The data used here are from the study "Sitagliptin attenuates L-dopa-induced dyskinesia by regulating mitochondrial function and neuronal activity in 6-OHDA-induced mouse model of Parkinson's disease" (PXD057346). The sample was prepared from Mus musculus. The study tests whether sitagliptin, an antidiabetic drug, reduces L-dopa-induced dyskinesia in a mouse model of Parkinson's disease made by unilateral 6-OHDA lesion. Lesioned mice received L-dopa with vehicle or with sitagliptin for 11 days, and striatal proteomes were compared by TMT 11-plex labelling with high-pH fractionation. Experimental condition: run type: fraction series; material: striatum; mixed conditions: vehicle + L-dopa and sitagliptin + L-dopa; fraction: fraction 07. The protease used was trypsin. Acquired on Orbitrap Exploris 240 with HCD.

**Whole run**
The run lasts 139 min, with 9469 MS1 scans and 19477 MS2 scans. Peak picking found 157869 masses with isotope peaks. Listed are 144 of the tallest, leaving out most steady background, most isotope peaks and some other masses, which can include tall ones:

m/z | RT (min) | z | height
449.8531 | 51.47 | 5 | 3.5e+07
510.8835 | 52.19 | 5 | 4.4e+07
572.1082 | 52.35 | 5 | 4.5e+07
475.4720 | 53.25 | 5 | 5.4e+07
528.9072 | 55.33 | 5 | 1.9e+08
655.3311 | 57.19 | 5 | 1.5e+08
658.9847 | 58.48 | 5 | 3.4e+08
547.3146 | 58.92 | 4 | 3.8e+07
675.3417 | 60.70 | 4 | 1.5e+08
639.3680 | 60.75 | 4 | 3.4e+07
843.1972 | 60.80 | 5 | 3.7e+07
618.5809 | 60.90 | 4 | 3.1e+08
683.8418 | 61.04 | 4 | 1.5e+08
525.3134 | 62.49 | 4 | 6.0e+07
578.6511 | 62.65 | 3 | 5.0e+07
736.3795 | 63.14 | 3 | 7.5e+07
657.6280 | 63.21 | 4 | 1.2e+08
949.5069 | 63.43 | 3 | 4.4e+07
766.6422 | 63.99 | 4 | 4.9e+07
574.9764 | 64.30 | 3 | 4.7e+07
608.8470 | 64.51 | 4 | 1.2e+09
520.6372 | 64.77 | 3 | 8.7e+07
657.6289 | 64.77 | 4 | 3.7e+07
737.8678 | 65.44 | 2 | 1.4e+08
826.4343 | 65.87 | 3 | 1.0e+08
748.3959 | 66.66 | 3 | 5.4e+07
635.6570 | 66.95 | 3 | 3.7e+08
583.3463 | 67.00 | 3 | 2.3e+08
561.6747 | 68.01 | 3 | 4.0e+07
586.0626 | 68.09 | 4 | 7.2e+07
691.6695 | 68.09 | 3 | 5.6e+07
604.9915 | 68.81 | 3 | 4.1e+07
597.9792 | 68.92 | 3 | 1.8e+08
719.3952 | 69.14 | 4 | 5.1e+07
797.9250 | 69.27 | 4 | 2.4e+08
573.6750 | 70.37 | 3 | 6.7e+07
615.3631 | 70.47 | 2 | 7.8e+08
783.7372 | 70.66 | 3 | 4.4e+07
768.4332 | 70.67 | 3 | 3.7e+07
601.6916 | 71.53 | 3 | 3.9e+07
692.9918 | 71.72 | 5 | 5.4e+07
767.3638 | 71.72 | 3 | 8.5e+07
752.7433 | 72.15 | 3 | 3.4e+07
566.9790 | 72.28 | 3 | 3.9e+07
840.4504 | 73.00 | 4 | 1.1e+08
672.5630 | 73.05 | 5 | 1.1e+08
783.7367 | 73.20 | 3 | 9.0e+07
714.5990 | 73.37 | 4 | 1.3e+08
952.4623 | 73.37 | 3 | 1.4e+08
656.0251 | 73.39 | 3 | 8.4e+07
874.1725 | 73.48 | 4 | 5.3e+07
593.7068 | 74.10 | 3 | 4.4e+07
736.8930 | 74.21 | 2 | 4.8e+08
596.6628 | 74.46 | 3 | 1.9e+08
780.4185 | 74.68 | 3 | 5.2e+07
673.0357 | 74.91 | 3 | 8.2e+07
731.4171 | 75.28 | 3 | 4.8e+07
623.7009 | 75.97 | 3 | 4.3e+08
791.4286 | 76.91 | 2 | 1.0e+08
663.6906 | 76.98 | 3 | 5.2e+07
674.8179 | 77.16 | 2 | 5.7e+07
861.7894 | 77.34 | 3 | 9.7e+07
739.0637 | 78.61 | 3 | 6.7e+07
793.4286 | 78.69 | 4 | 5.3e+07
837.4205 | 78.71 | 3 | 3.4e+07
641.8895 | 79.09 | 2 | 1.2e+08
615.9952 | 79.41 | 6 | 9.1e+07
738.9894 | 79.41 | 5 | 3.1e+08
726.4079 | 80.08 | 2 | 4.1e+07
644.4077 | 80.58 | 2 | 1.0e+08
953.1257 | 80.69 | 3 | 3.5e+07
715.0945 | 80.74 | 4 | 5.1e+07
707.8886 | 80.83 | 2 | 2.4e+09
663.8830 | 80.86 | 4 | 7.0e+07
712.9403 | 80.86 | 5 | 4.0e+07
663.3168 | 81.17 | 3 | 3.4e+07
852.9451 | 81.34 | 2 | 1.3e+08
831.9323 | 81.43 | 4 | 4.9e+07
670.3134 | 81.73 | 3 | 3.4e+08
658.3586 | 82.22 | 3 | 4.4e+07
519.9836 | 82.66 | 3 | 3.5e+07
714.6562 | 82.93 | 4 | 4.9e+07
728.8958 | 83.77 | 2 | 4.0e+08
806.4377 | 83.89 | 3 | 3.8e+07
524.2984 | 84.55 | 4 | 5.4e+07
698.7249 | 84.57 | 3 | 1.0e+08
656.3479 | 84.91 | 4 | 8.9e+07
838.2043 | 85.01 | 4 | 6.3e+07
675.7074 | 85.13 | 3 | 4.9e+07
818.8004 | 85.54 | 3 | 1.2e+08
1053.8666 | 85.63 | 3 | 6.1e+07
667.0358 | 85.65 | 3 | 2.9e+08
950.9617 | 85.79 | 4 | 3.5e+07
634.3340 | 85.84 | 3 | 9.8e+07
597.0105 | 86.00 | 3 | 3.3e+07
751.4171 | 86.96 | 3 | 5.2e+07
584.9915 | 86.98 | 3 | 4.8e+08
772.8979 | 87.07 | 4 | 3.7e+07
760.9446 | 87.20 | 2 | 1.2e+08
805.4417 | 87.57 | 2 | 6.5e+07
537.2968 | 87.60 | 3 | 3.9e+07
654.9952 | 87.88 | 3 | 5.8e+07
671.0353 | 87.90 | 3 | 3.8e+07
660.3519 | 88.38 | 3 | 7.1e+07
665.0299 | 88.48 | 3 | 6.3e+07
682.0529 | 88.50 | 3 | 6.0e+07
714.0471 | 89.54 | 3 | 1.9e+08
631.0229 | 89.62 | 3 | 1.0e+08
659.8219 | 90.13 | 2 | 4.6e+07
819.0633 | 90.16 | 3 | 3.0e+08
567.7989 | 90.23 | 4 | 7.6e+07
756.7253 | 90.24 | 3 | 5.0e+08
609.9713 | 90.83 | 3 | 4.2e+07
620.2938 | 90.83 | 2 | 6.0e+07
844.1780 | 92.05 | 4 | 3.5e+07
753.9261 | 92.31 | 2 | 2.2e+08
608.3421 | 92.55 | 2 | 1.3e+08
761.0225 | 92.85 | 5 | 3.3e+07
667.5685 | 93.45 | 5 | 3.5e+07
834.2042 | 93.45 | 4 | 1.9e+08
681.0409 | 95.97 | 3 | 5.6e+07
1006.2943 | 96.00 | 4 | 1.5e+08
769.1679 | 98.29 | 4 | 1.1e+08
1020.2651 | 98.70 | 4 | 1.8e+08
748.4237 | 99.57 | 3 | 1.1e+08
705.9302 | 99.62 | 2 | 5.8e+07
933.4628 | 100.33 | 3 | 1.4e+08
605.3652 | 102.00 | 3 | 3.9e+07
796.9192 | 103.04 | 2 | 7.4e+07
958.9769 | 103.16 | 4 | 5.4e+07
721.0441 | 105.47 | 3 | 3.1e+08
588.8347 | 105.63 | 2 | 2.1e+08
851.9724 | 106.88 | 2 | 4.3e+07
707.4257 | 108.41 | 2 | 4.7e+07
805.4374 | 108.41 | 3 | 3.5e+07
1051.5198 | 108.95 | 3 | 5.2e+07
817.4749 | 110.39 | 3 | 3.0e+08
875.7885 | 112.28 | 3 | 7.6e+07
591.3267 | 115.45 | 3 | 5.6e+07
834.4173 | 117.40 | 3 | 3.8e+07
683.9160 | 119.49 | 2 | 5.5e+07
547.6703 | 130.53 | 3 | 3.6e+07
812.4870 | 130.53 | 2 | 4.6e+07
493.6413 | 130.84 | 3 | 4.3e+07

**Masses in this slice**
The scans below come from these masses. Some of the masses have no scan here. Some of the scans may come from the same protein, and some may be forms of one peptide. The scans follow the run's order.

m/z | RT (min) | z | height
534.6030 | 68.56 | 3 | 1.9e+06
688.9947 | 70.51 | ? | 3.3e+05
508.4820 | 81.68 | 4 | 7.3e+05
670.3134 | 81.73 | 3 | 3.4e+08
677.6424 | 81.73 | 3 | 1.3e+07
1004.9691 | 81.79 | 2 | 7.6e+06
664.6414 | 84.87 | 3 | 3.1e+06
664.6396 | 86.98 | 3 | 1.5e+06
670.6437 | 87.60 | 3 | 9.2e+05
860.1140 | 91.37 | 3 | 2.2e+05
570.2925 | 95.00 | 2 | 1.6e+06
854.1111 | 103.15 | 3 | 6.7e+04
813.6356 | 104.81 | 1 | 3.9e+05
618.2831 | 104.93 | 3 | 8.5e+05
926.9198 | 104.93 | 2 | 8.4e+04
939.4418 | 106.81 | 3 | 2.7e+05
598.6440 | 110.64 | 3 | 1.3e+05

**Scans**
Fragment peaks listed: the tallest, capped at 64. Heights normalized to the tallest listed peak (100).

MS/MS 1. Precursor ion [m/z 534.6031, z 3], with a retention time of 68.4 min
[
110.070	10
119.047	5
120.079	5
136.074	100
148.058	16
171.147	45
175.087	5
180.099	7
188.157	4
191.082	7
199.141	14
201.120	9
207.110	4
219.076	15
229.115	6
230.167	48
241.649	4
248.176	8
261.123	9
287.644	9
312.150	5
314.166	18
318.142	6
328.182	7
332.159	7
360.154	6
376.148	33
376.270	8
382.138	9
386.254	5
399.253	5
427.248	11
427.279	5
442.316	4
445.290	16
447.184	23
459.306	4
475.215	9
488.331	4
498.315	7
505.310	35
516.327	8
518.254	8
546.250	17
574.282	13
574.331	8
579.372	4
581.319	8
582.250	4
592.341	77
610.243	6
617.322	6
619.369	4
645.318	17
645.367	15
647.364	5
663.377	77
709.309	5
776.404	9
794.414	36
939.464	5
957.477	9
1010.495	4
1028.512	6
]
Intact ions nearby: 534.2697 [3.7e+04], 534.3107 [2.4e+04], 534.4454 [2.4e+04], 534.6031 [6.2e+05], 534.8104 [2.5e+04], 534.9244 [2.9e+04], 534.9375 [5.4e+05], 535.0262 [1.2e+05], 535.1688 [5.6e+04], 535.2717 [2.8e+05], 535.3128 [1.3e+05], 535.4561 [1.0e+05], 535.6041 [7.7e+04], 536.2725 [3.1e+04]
Marked peaks: y1 148.058, y2 505.310, y3 592.341, y4 663.377, y5 794.414, y6 957.477, y7 1028.512, b2 199.141, b3 314.166, b4 427.248, b5 574.282, b6 645.318, y3-H2O 574.331, y4-H2O 645.367, y5-H2O 776.404, y6-H2O 939.464, y7-H2O 1010.495, b6-CH4SO 581.319, a2 171.147, a4 399.253, a6 617.322, int M(+15.99)A-CO 191.082, int DL-CO 201.120, int M(+15.99)A 219.076, int DL 229.115, int LM(+15.99) 261.123, int VDL 328.182, int LM(+15.99)A 332.159, int DLM(+15.99) 376.148, int M(+15.99)AY 382.138, int SK(+229.16)-H2O 427.279, int SK(+229.16) 445.290, int DLM(+15.99)A 447.184, int VDLM(+15.99) 475.215, int ASK(+229.16)-H2O 498.315, int ASK(+229.16) 516.327, int MASK(+229.16) 647.364, immonium Y 136.074, tag ion 230.167
Shortlist:
* VVDLM(+15.99)AYMASK(+229.16)E: 99%

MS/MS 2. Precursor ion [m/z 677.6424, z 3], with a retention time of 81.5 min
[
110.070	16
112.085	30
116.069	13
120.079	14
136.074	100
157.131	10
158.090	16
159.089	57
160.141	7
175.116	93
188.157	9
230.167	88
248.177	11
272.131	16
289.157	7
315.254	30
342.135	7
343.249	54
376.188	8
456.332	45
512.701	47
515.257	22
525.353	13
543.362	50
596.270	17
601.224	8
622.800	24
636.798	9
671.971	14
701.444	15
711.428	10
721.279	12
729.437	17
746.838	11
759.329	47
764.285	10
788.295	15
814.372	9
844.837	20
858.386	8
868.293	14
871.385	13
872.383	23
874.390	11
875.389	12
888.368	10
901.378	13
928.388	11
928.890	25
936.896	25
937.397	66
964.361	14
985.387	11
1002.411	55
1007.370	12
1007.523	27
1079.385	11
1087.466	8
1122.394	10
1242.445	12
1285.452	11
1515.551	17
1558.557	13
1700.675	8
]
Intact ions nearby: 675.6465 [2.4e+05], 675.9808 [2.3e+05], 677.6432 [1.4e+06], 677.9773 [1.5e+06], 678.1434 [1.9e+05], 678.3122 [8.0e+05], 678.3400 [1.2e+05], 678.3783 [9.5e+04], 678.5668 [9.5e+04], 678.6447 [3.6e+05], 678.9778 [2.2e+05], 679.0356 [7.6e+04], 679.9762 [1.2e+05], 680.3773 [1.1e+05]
Marked peaks: y1 175.116, y2 289.157, y3 376.188, y5 596.270, y6 759.329, y7 888.368, y8 1002.411, y12²⁺ 788.295, y13²⁺ 844.837, b1 343.249, b2 456.332, b3 543.362, b4 729.437, y1-NH3 158.090, y2-NH3 272.131, y8-NH3 985.387, y9-NH3 1122.394, y10-NH3 1285.452, y12-NH3 1558.557, b3-H2O 525.353, b4-H2O 711.428, a1 315.254, a4 701.444, p-NH3³⁺ 671.971, immonium R-NH3 112.085, immonium Y 136.074, immonium W 159.089, tag ion 230.167
Shortlist:
* (+229.16)-LISWYDNEYGYSNR with a sodium ion in place of a proton (+21.982 Da) (unlocalised): 90%

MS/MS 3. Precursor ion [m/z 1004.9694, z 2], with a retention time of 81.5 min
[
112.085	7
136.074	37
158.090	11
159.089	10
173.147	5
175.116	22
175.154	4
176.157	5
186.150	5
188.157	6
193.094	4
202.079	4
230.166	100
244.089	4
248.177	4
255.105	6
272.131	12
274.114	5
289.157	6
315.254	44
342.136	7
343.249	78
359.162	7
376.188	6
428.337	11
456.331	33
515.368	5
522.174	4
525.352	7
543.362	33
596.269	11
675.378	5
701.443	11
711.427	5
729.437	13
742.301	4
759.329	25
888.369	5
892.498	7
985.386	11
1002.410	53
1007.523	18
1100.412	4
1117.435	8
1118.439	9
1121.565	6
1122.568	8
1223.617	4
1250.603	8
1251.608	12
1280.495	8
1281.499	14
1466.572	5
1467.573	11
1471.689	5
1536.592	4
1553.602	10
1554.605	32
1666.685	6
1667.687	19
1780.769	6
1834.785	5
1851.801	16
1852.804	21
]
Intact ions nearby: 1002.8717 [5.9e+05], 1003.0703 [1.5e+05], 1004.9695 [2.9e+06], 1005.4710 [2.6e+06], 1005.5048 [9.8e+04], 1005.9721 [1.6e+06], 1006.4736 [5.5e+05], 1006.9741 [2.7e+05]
Compared with scan 2, this peptide measures about 21.98 Da lighter. Recurring here: that scan's b4, y1, y2, y3, y5, y6, y7 and y8.
Marked peaks: y1 175.116, y2 289.157, y3 376.188, y5 596.269, y6 759.329, y7 888.369, y8 1002.410, y9 1117.435, y10 1280.495, y11 1466.572, y12 1553.602, y13 1666.685, b1 343.249, b2 456.331, b3 543.362, b4 729.437, b5 892.498, b6 1007.523, b7 1121.565, b8 1250.603, y1-NH3 158.090, y2-NH3 272.131, y3-NH3 359.162, y6-NH3 742.301, y8-NH3 985.386, y9-NH3 1100.412, b3-H2O 525.352, b4-H2O 711.427, a1 315.254, a2 428.337, a3 515.368, a4 701.443, int SN 202.079, int NE 244.089, int SW 274.114, int YDNE 522.174, immonium R-NH3 112.085, immonium Y 136.074, immonium W 159.089, tag ion 230.166, y9 M+1 1118.439, b7 M+1 1122.568, b8 M+1 1251.608
Shortlist:
* (+229.16)-LISWYDNEYGYSNR: 99%

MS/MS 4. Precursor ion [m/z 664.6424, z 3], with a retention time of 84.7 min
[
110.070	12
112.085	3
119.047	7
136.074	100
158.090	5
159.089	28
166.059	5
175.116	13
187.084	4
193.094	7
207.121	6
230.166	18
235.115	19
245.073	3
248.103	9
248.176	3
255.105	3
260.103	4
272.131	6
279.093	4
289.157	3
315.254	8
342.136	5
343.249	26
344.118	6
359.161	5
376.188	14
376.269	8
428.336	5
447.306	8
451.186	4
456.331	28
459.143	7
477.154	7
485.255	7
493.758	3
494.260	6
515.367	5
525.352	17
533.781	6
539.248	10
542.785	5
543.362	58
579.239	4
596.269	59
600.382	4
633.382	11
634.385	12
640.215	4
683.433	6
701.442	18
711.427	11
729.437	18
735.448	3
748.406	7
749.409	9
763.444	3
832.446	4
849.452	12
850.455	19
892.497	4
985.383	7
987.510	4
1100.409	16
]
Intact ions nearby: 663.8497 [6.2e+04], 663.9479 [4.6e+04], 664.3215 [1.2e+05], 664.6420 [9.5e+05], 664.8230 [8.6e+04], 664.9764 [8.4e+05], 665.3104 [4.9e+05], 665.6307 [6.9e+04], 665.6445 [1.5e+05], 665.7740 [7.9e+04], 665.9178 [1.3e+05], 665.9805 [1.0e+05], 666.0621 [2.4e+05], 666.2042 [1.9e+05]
Relative to scan 3, the neutral mass is about 17.02 Da lighter. Shared peaks include that scan's b2, b3, b4, b5, y1, y2, y3 and y5. Moved by the same mass: that scan's y8 to 985.383, y9 to 1100.409.
Marked peaks: y1 175.116, y2 289.157, y3 376.188, y4 539.248, y5 596.269, y8 985.383, y9 1100.409, b1 343.249, b2 456.331, b3 543.362, b4 729.437, b5 892.497, y1-NH3 158.090, y2-NH3 272.131, y3-NH3 359.161, y5-NH3 579.239, b3-H2O 525.352, b4-H2O 711.427, a1 315.254, a2 428.336, a3 515.367, a4 701.442, int YD 279.093, immonium R-NH3 112.085, immonium Y 136.074, immonium W 159.089, tag ion 230.166
Shortlist:
* (+229.16)-LISWYDN(-17.03)EYGYSNR: 70%

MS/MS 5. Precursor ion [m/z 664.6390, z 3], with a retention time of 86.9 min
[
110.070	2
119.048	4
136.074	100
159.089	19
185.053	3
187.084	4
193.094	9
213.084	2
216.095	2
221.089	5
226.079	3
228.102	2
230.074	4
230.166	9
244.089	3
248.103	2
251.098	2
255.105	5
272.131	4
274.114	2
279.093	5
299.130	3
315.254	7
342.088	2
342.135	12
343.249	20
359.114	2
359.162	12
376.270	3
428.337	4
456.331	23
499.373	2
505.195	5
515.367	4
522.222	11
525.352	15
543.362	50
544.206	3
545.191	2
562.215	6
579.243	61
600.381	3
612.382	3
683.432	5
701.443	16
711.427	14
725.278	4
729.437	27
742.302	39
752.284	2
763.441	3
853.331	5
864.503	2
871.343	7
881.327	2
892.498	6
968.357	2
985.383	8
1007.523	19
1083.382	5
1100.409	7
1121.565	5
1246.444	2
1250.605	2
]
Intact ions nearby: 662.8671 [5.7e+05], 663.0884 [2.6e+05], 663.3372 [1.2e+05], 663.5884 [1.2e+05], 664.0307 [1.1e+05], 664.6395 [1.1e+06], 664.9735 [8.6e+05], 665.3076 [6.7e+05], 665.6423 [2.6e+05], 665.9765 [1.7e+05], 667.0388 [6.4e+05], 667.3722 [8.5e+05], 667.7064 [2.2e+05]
Compared with scan 3, this peptide measures about 17.03 Da lighter. Shared peaks include scan 3's b1, b2, b3, b4, b5, b6, b7 and b8. Shifted by that mass: scan 3's y2 to 272.131, y3 to 359.162, y5 to 579.243, y6 to 742.302, y7 to 871.343.
Marked peaks: y2 272.131, y3 359.162, y4 522.222, y5 579.243, y6 742.302, y7 871.343, y8 985.383, y9 1100.409, y11²⁺ 725.278, b1 343.249, b2 456.331, b3 543.362, b4 729.437, b5 892.498, b6 1007.523, b7 1121.565, b8 1250.605, y2-NH3 255.105, y3-NH3 342.135, y4-NH3 505.195, y5-NH3 562.215, y7-H2O 853.331, y8-NH3 968.357, y9-NH3 1083.382, y10-NH3 1246.444, b3-H2O 525.352, b4-H2O 711.427, a1 315.254, a2 428.337, a3 515.367, a4 701.443, a5 864.503, int SN(-17.03) 185.053, int YG-CO 193.094, int NE-CO 216.095, int YG 221.089, int NE-H2O 226.079, int DN 230.074, int NE 244.089, int YS 251.098, int SW 274.114, int YD 279.093, int DNE 359.114, immonium Y 136.074, immonium W 159.089, tag ion 230.166
Shortlist:
* (+229.16)-LISWYDNEYGYSN(-17.03)R: 75%

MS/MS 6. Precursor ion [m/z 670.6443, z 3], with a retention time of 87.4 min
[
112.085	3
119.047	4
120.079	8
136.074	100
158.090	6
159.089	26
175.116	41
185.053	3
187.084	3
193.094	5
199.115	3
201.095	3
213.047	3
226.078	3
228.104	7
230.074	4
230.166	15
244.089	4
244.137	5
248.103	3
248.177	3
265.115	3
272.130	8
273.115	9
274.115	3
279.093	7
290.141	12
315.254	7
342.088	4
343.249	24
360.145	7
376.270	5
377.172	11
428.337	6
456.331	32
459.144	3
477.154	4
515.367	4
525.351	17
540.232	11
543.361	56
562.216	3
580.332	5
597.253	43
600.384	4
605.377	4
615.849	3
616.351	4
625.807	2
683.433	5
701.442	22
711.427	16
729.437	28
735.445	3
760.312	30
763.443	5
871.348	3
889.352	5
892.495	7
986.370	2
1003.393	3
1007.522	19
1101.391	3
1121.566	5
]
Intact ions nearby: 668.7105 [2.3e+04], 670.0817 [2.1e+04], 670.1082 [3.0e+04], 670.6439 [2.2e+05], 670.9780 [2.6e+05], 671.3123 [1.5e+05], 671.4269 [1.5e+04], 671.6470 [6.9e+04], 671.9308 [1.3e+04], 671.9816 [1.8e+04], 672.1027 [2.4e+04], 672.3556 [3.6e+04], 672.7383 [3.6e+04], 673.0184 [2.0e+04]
Relative to scan 3, the neutral mass is about 0.99 Da heavier. Shared peaks include scan 3's b1, b2, b3, b4, b5, b6, b7 and y1. Moved by the same mass: scan 3's y2 to 290.141, y3 to 377.172, y5 to 597.253, y6 to 760.312, y7 to 889.352.
Marked peaks: y1 175.116, y2 290.141, y3 377.172, y4 540.232, y5 597.253, y6 760.312, y7 889.352, y8 1003.393, b1 343.249, b2 456.331, b3 543.361, b4 729.437, b5 892.495, b6 1007.522, b7 1121.566, y1-NH3 158.090, y2-H2O 272.130, y2-NH3 273.115, y3-NH3 360.145, y7-H2O 871.348, y8-NH3 986.370, y9-NH3 1101.391, b3-H2O 525.351, b4-H2O 711.427, a1 315.254, a2 428.337, a3 515.367, a4 701.442, int NE-H2O 226.078, int DN 230.074, int NE 244.089, int SW 274.115, int YD 279.093, immonium R-NH3 112.085, immonium Y 136.074, immonium W 159.089, tag ion 230.166
Shortlist:
* (+229.16)-LISWYDNEYGYSN(+0.98)R: 99%

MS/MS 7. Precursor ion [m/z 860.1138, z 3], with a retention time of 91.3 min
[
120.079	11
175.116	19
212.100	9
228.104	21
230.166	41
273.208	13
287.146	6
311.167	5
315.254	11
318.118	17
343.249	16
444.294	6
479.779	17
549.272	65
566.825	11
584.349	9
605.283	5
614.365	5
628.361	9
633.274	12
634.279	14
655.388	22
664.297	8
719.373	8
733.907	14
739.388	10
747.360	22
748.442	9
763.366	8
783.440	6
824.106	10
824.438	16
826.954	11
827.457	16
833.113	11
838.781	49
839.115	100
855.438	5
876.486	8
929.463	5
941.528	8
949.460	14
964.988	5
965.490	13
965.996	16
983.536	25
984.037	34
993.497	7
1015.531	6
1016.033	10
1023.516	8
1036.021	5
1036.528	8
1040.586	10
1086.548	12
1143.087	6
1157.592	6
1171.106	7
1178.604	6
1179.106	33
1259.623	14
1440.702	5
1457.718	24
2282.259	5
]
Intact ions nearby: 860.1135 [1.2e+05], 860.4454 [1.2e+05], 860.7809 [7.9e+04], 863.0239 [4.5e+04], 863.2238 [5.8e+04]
Marked peaks: y1 175.116, y4 549.272, y5 664.297, y6 763.366, y8 949.460, y11 1259.623, y13 1457.718, y17²⁺ 965.996, b1 343.249, b2 444.294, b17²⁺ 1015.531, y2-NH3 318.118, y13-NH3 1440.702, b4-CH4SO 584.349, b5-CH4SO 655.388, a1 315.254, p-CH4SO³⁺ 838.781, int PNV 311.167, immonium F 120.079, tag ion 230.166, p-CH4SO³⁺ M+1 839.115, b17²⁺ M+1 1016.033
Shortlist:
* (+229.16)-LTGM(+15.99)AFRVPTPNVSVVDLTC(+57.02)R: 99%

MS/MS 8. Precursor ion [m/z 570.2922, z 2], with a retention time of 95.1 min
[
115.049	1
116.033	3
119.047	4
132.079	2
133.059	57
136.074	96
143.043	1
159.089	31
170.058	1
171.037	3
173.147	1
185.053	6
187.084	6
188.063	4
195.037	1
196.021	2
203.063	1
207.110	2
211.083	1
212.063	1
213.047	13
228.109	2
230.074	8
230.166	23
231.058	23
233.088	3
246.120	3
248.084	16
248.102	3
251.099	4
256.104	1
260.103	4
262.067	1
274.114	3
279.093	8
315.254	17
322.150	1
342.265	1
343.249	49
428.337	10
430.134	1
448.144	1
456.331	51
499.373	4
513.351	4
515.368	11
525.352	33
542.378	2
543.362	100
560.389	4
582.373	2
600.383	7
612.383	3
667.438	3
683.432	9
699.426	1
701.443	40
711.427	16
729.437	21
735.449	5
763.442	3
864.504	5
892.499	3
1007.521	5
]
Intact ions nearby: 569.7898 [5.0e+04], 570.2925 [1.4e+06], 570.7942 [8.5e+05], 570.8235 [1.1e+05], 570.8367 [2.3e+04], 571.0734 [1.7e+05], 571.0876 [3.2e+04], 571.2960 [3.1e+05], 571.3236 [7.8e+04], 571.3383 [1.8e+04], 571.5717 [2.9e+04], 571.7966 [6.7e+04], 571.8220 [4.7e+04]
Compared with scan 3, this peptide measures about 869.35 Da lighter. The peaks in common include that scan's b1, b2, b3, b4, b5 and b6. Shifted by that mass: that scan's y8 to 133.059 (y1 here), y9 to 248.084 (y2 here).
Marked peaks: y1 133.059, y2 248.084, b1 343.249, b2 456.331, b3 543.362, b4 729.437, b5 892.499, b6 1007.521, y1-H2O 115.049, y1-NH3 116.033, y2-H2O 230.074, y2-NH3 231.058, b3-H2O 525.352, b4-H2O 711.427, a1 315.254, a2 428.337, a3 515.368, a4 701.443, a5 864.504, int SW-CO 246.120, int YD-CO 251.099, int SW-H2O 256.104, int SW 274.114, int YD 279.093, immonium Y 136.074, immonium W 159.089, tag ion 230.166
Shortlist:
* (+229.16)-LISWYDN: 98%

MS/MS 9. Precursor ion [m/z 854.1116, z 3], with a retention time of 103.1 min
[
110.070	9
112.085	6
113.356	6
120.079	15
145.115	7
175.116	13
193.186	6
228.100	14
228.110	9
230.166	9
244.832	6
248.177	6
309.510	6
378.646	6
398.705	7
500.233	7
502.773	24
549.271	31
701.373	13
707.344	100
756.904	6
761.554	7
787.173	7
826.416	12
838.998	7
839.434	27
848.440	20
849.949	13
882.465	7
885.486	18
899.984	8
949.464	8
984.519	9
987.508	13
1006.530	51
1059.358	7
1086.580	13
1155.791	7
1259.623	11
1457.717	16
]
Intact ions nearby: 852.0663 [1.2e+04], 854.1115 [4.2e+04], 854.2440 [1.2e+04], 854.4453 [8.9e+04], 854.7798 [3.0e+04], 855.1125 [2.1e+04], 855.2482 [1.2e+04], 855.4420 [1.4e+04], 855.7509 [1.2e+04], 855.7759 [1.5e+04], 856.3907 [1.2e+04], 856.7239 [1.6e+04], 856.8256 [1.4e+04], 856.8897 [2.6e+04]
Compared with scan 7, this peptide measures about 18.01 Da lighter. Shared peaks include scan 7's y1, y4, y8, y11 and y13. Shifted by that mass, divided by the ion's charge: that scan's b17²⁺ to 1006.530.
Marked peaks: y1 175.116, y4 549.271, y8 949.464, y11 1259.623, y13 1457.717, b5 701.373, b6 848.440, b7²⁺ 502.773, b12²⁺ 756.904, b14²⁺ 849.949, b17²⁺ 1006.530, b7-NH3 987.508, b8-NH3 1086.580, immonium R-NH3 112.085, immonium F 120.079, tag ion 230.166
Shortlist:
* (+229.16)-LT(-18.01)GM(+15.99)AFRVPTPNVSVVDLTC(+57.02)R: 85%

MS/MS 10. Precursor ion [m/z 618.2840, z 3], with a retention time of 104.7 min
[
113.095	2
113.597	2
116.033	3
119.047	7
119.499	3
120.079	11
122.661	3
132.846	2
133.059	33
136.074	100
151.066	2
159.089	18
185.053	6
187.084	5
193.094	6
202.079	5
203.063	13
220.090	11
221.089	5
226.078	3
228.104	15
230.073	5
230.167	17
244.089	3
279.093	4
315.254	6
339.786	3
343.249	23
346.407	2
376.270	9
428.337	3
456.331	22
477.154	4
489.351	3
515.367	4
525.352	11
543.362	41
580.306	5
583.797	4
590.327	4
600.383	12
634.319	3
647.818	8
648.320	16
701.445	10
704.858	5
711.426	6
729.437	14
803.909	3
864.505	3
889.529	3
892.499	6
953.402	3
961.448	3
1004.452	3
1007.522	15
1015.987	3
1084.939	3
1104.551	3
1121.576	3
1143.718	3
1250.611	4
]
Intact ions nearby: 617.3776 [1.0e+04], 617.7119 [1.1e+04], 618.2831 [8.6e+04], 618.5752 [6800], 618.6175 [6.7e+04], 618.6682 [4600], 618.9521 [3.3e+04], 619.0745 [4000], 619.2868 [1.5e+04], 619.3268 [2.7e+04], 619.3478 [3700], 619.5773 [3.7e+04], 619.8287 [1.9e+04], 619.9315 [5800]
Compared with scan 3, the neutral mass is about 156.09 Da lighter. The peaks in common include scan 3's b1, b2, b3, b4, b5, b6, b7 and b8. Shifted by that mass: that scan's y2 to 133.059 (y1 here), y3 to 220.090 (y2 here).
Marked peaks: y1 133.059, y2 220.090, b1 343.249, b2 456.331, b3 543.362, b4 729.437, b5 892.499, b6 1007.522, b7 1121.576, b8 1250.611, y1-NH3 116.033, y2-H2O 202.079, y2-NH3 203.063, b3-H2O 525.352, b4-H2O 711.426, a1 315.254, a2 428.337, a3 515.367, a4 701.445, a5 864.505, int YG-CO 193.094, int YG 221.089, int NE-H2O 226.078, int DN 230.073, int NE 244.089, int YD 279.093, immonium Y 136.074, immonium W 159.089, tag ion 230.167
Shortlist:
* (+229.16)-LISWYDNEYGYSN: 99%

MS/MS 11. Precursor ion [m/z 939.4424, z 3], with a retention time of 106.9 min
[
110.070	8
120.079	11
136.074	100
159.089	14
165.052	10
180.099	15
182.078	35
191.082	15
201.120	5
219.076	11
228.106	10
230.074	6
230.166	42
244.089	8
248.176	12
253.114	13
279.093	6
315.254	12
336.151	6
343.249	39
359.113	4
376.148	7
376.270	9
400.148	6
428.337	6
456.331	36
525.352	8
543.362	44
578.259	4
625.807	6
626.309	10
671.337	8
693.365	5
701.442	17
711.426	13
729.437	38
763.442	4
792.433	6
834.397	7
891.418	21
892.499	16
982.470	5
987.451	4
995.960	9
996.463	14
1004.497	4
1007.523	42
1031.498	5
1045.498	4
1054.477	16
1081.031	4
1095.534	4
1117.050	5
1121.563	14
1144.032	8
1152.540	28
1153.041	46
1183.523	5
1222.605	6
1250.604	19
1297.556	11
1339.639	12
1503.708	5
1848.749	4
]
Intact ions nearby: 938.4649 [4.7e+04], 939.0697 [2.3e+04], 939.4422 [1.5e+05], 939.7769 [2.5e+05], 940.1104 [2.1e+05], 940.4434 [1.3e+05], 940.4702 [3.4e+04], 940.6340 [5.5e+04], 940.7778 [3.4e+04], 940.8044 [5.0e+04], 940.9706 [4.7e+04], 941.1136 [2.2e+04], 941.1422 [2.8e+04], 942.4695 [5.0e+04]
Compared with scan 3, this peptide measures about 807.38 Da heavier. Shared peaks include that scan's b1, b2, b3, b4, b5, b6, b7 and b8.
Marked peaks: y1 182.078, y2 253.114, y3 400.148, b1 343.249, b2 456.331, b3 543.362, b4 729.437, b5 892.499, b6 1007.523, b7 1121.563, b8 1250.604, b14²⁺ 995.960, b15²⁺ 1045.498, b17²⁺ 1152.540, y3-CH4SO 336.151, y12-CH4SO 1339.639, b3-H2O 525.352, b4-H2O 711.426, b14-NH3²⁺ 987.451, b17-NH3²⁺ 1144.032, a1 315.254, a2 428.337, a4 701.442, a8 1222.605, int M(+15.99)A-CO 191.082, int IS 201.120, int M(+15.99)A 219.076, int DN 230.074, int NE 244.089, int YD 279.093, int DNE 359.113, int DLM(+15.99) 376.148, immonium Y 136.074, immonium W 159.089, tag ion 230.166, b14²⁺ M+1 996.463, b17²⁺ M+1 1153.041
Shortlist:
* (+229.16)-LISWYDNEYGYSNRVVDLM(+15.99)AY: 99%

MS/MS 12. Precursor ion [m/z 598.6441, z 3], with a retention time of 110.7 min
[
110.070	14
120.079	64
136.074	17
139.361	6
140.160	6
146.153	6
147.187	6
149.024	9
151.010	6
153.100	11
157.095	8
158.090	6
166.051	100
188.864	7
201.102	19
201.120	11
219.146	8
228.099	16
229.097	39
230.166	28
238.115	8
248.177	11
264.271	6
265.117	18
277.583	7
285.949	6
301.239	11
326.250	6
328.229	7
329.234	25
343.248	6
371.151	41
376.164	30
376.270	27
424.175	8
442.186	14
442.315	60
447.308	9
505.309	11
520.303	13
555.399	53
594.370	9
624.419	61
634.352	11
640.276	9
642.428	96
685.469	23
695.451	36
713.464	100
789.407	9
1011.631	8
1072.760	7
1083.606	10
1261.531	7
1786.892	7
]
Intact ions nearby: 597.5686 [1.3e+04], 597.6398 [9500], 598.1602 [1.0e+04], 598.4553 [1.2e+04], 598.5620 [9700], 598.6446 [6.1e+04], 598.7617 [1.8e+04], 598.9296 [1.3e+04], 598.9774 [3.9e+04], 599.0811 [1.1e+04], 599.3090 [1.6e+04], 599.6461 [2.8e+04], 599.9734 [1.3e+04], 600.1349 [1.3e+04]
Marked peaks: y1 166.051, y2 265.117, y5 640.276, b1 329.234, b2 442.315, b3 555.399, b4 642.428, b5 713.464, b9 1083.606, y2-CH4SO 201.120, b4-H2O 624.419, b5-H2O 695.451, a1 301.239, a5 685.469, int PM-CO 201.102, int PM 229.097, int PSAD 371.151, int PMF 376.164, int PSADA 442.186, immonium F 120.079, tag ion 230.166
Shortlist:
* (+229.16)-VIISAPSADAPMFVM(+15.99): 99%

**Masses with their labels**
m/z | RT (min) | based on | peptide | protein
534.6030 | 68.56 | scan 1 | VVDLM(+15.99)AYMASK(+229.16)E | Gapdh
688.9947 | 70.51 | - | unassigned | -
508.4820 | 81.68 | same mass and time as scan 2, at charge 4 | (+229.16)-LISWYDNEYGYSNR with a sodium ion in place of a proton (+21.982 Da); the site is not settled | Gapdh
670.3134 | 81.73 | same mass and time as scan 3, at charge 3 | (+229.16)-LISWYDNEYGYSNR | Gapdh
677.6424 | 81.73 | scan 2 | (+229.16)-LISWYDNEYGYSNR with a sodium ion in place of a proton (+21.982 Da) (unlocalised) | Gapdh
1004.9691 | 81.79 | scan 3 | (+229.16)-LISWYDNEYGYSNR | Gapdh
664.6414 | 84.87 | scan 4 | (+229.16)-LISWYDN(-17.03)EYGYSNR (uncertain) | Gapdh, if the peptide is right
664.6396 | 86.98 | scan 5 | (+229.16)-LISWYDNEYGYSN(-17.03)R (uncertain) | Gapdh, if the peptide is right
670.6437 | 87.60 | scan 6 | (+229.16)-LISWYDNEYGYSN(+0.98)R | Gapdh
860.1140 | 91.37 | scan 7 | (+229.16)-LTGM(+15.99)AFRVPTPNVSVVDLTC(+57.02)R | Gapdh (or a close relative)
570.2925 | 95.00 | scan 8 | (+229.16)-LISWYDN | Gapdh
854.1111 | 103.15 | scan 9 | (+229.16)-LT(-18.01)GM(+15.99)AFRVPTPNVSVVDLTC(+57.02)R | Gapdh (or a close relative)
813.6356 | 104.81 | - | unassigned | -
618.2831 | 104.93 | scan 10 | (+229.16)-LISWYDNEYGYSN | Gapdh
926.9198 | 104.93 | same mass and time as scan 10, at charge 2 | (+229.16)-LISWYDNEYGYSN | Gapdh
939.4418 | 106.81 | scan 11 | (+229.16)-LISWYDNEYGYSNRVVDLM(+15.99)AY | Gapdh
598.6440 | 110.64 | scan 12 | (+229.16)-VIISAPSADAPMFVM(+15.99) | Gapdh

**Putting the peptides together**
- Scans 1, 2, 3, 6, 7, 8, 9, 10, 11 and 12: 7 peptides of Glyceraldehyde-3-phosphate dehydrogenase (Gapdh, P16858). These scans cover residues 117-131, 226-246 and 308-333 of its 333 residues. 1 of the peptides could also come from a close relative. Scans 4 and 5 may belong here too.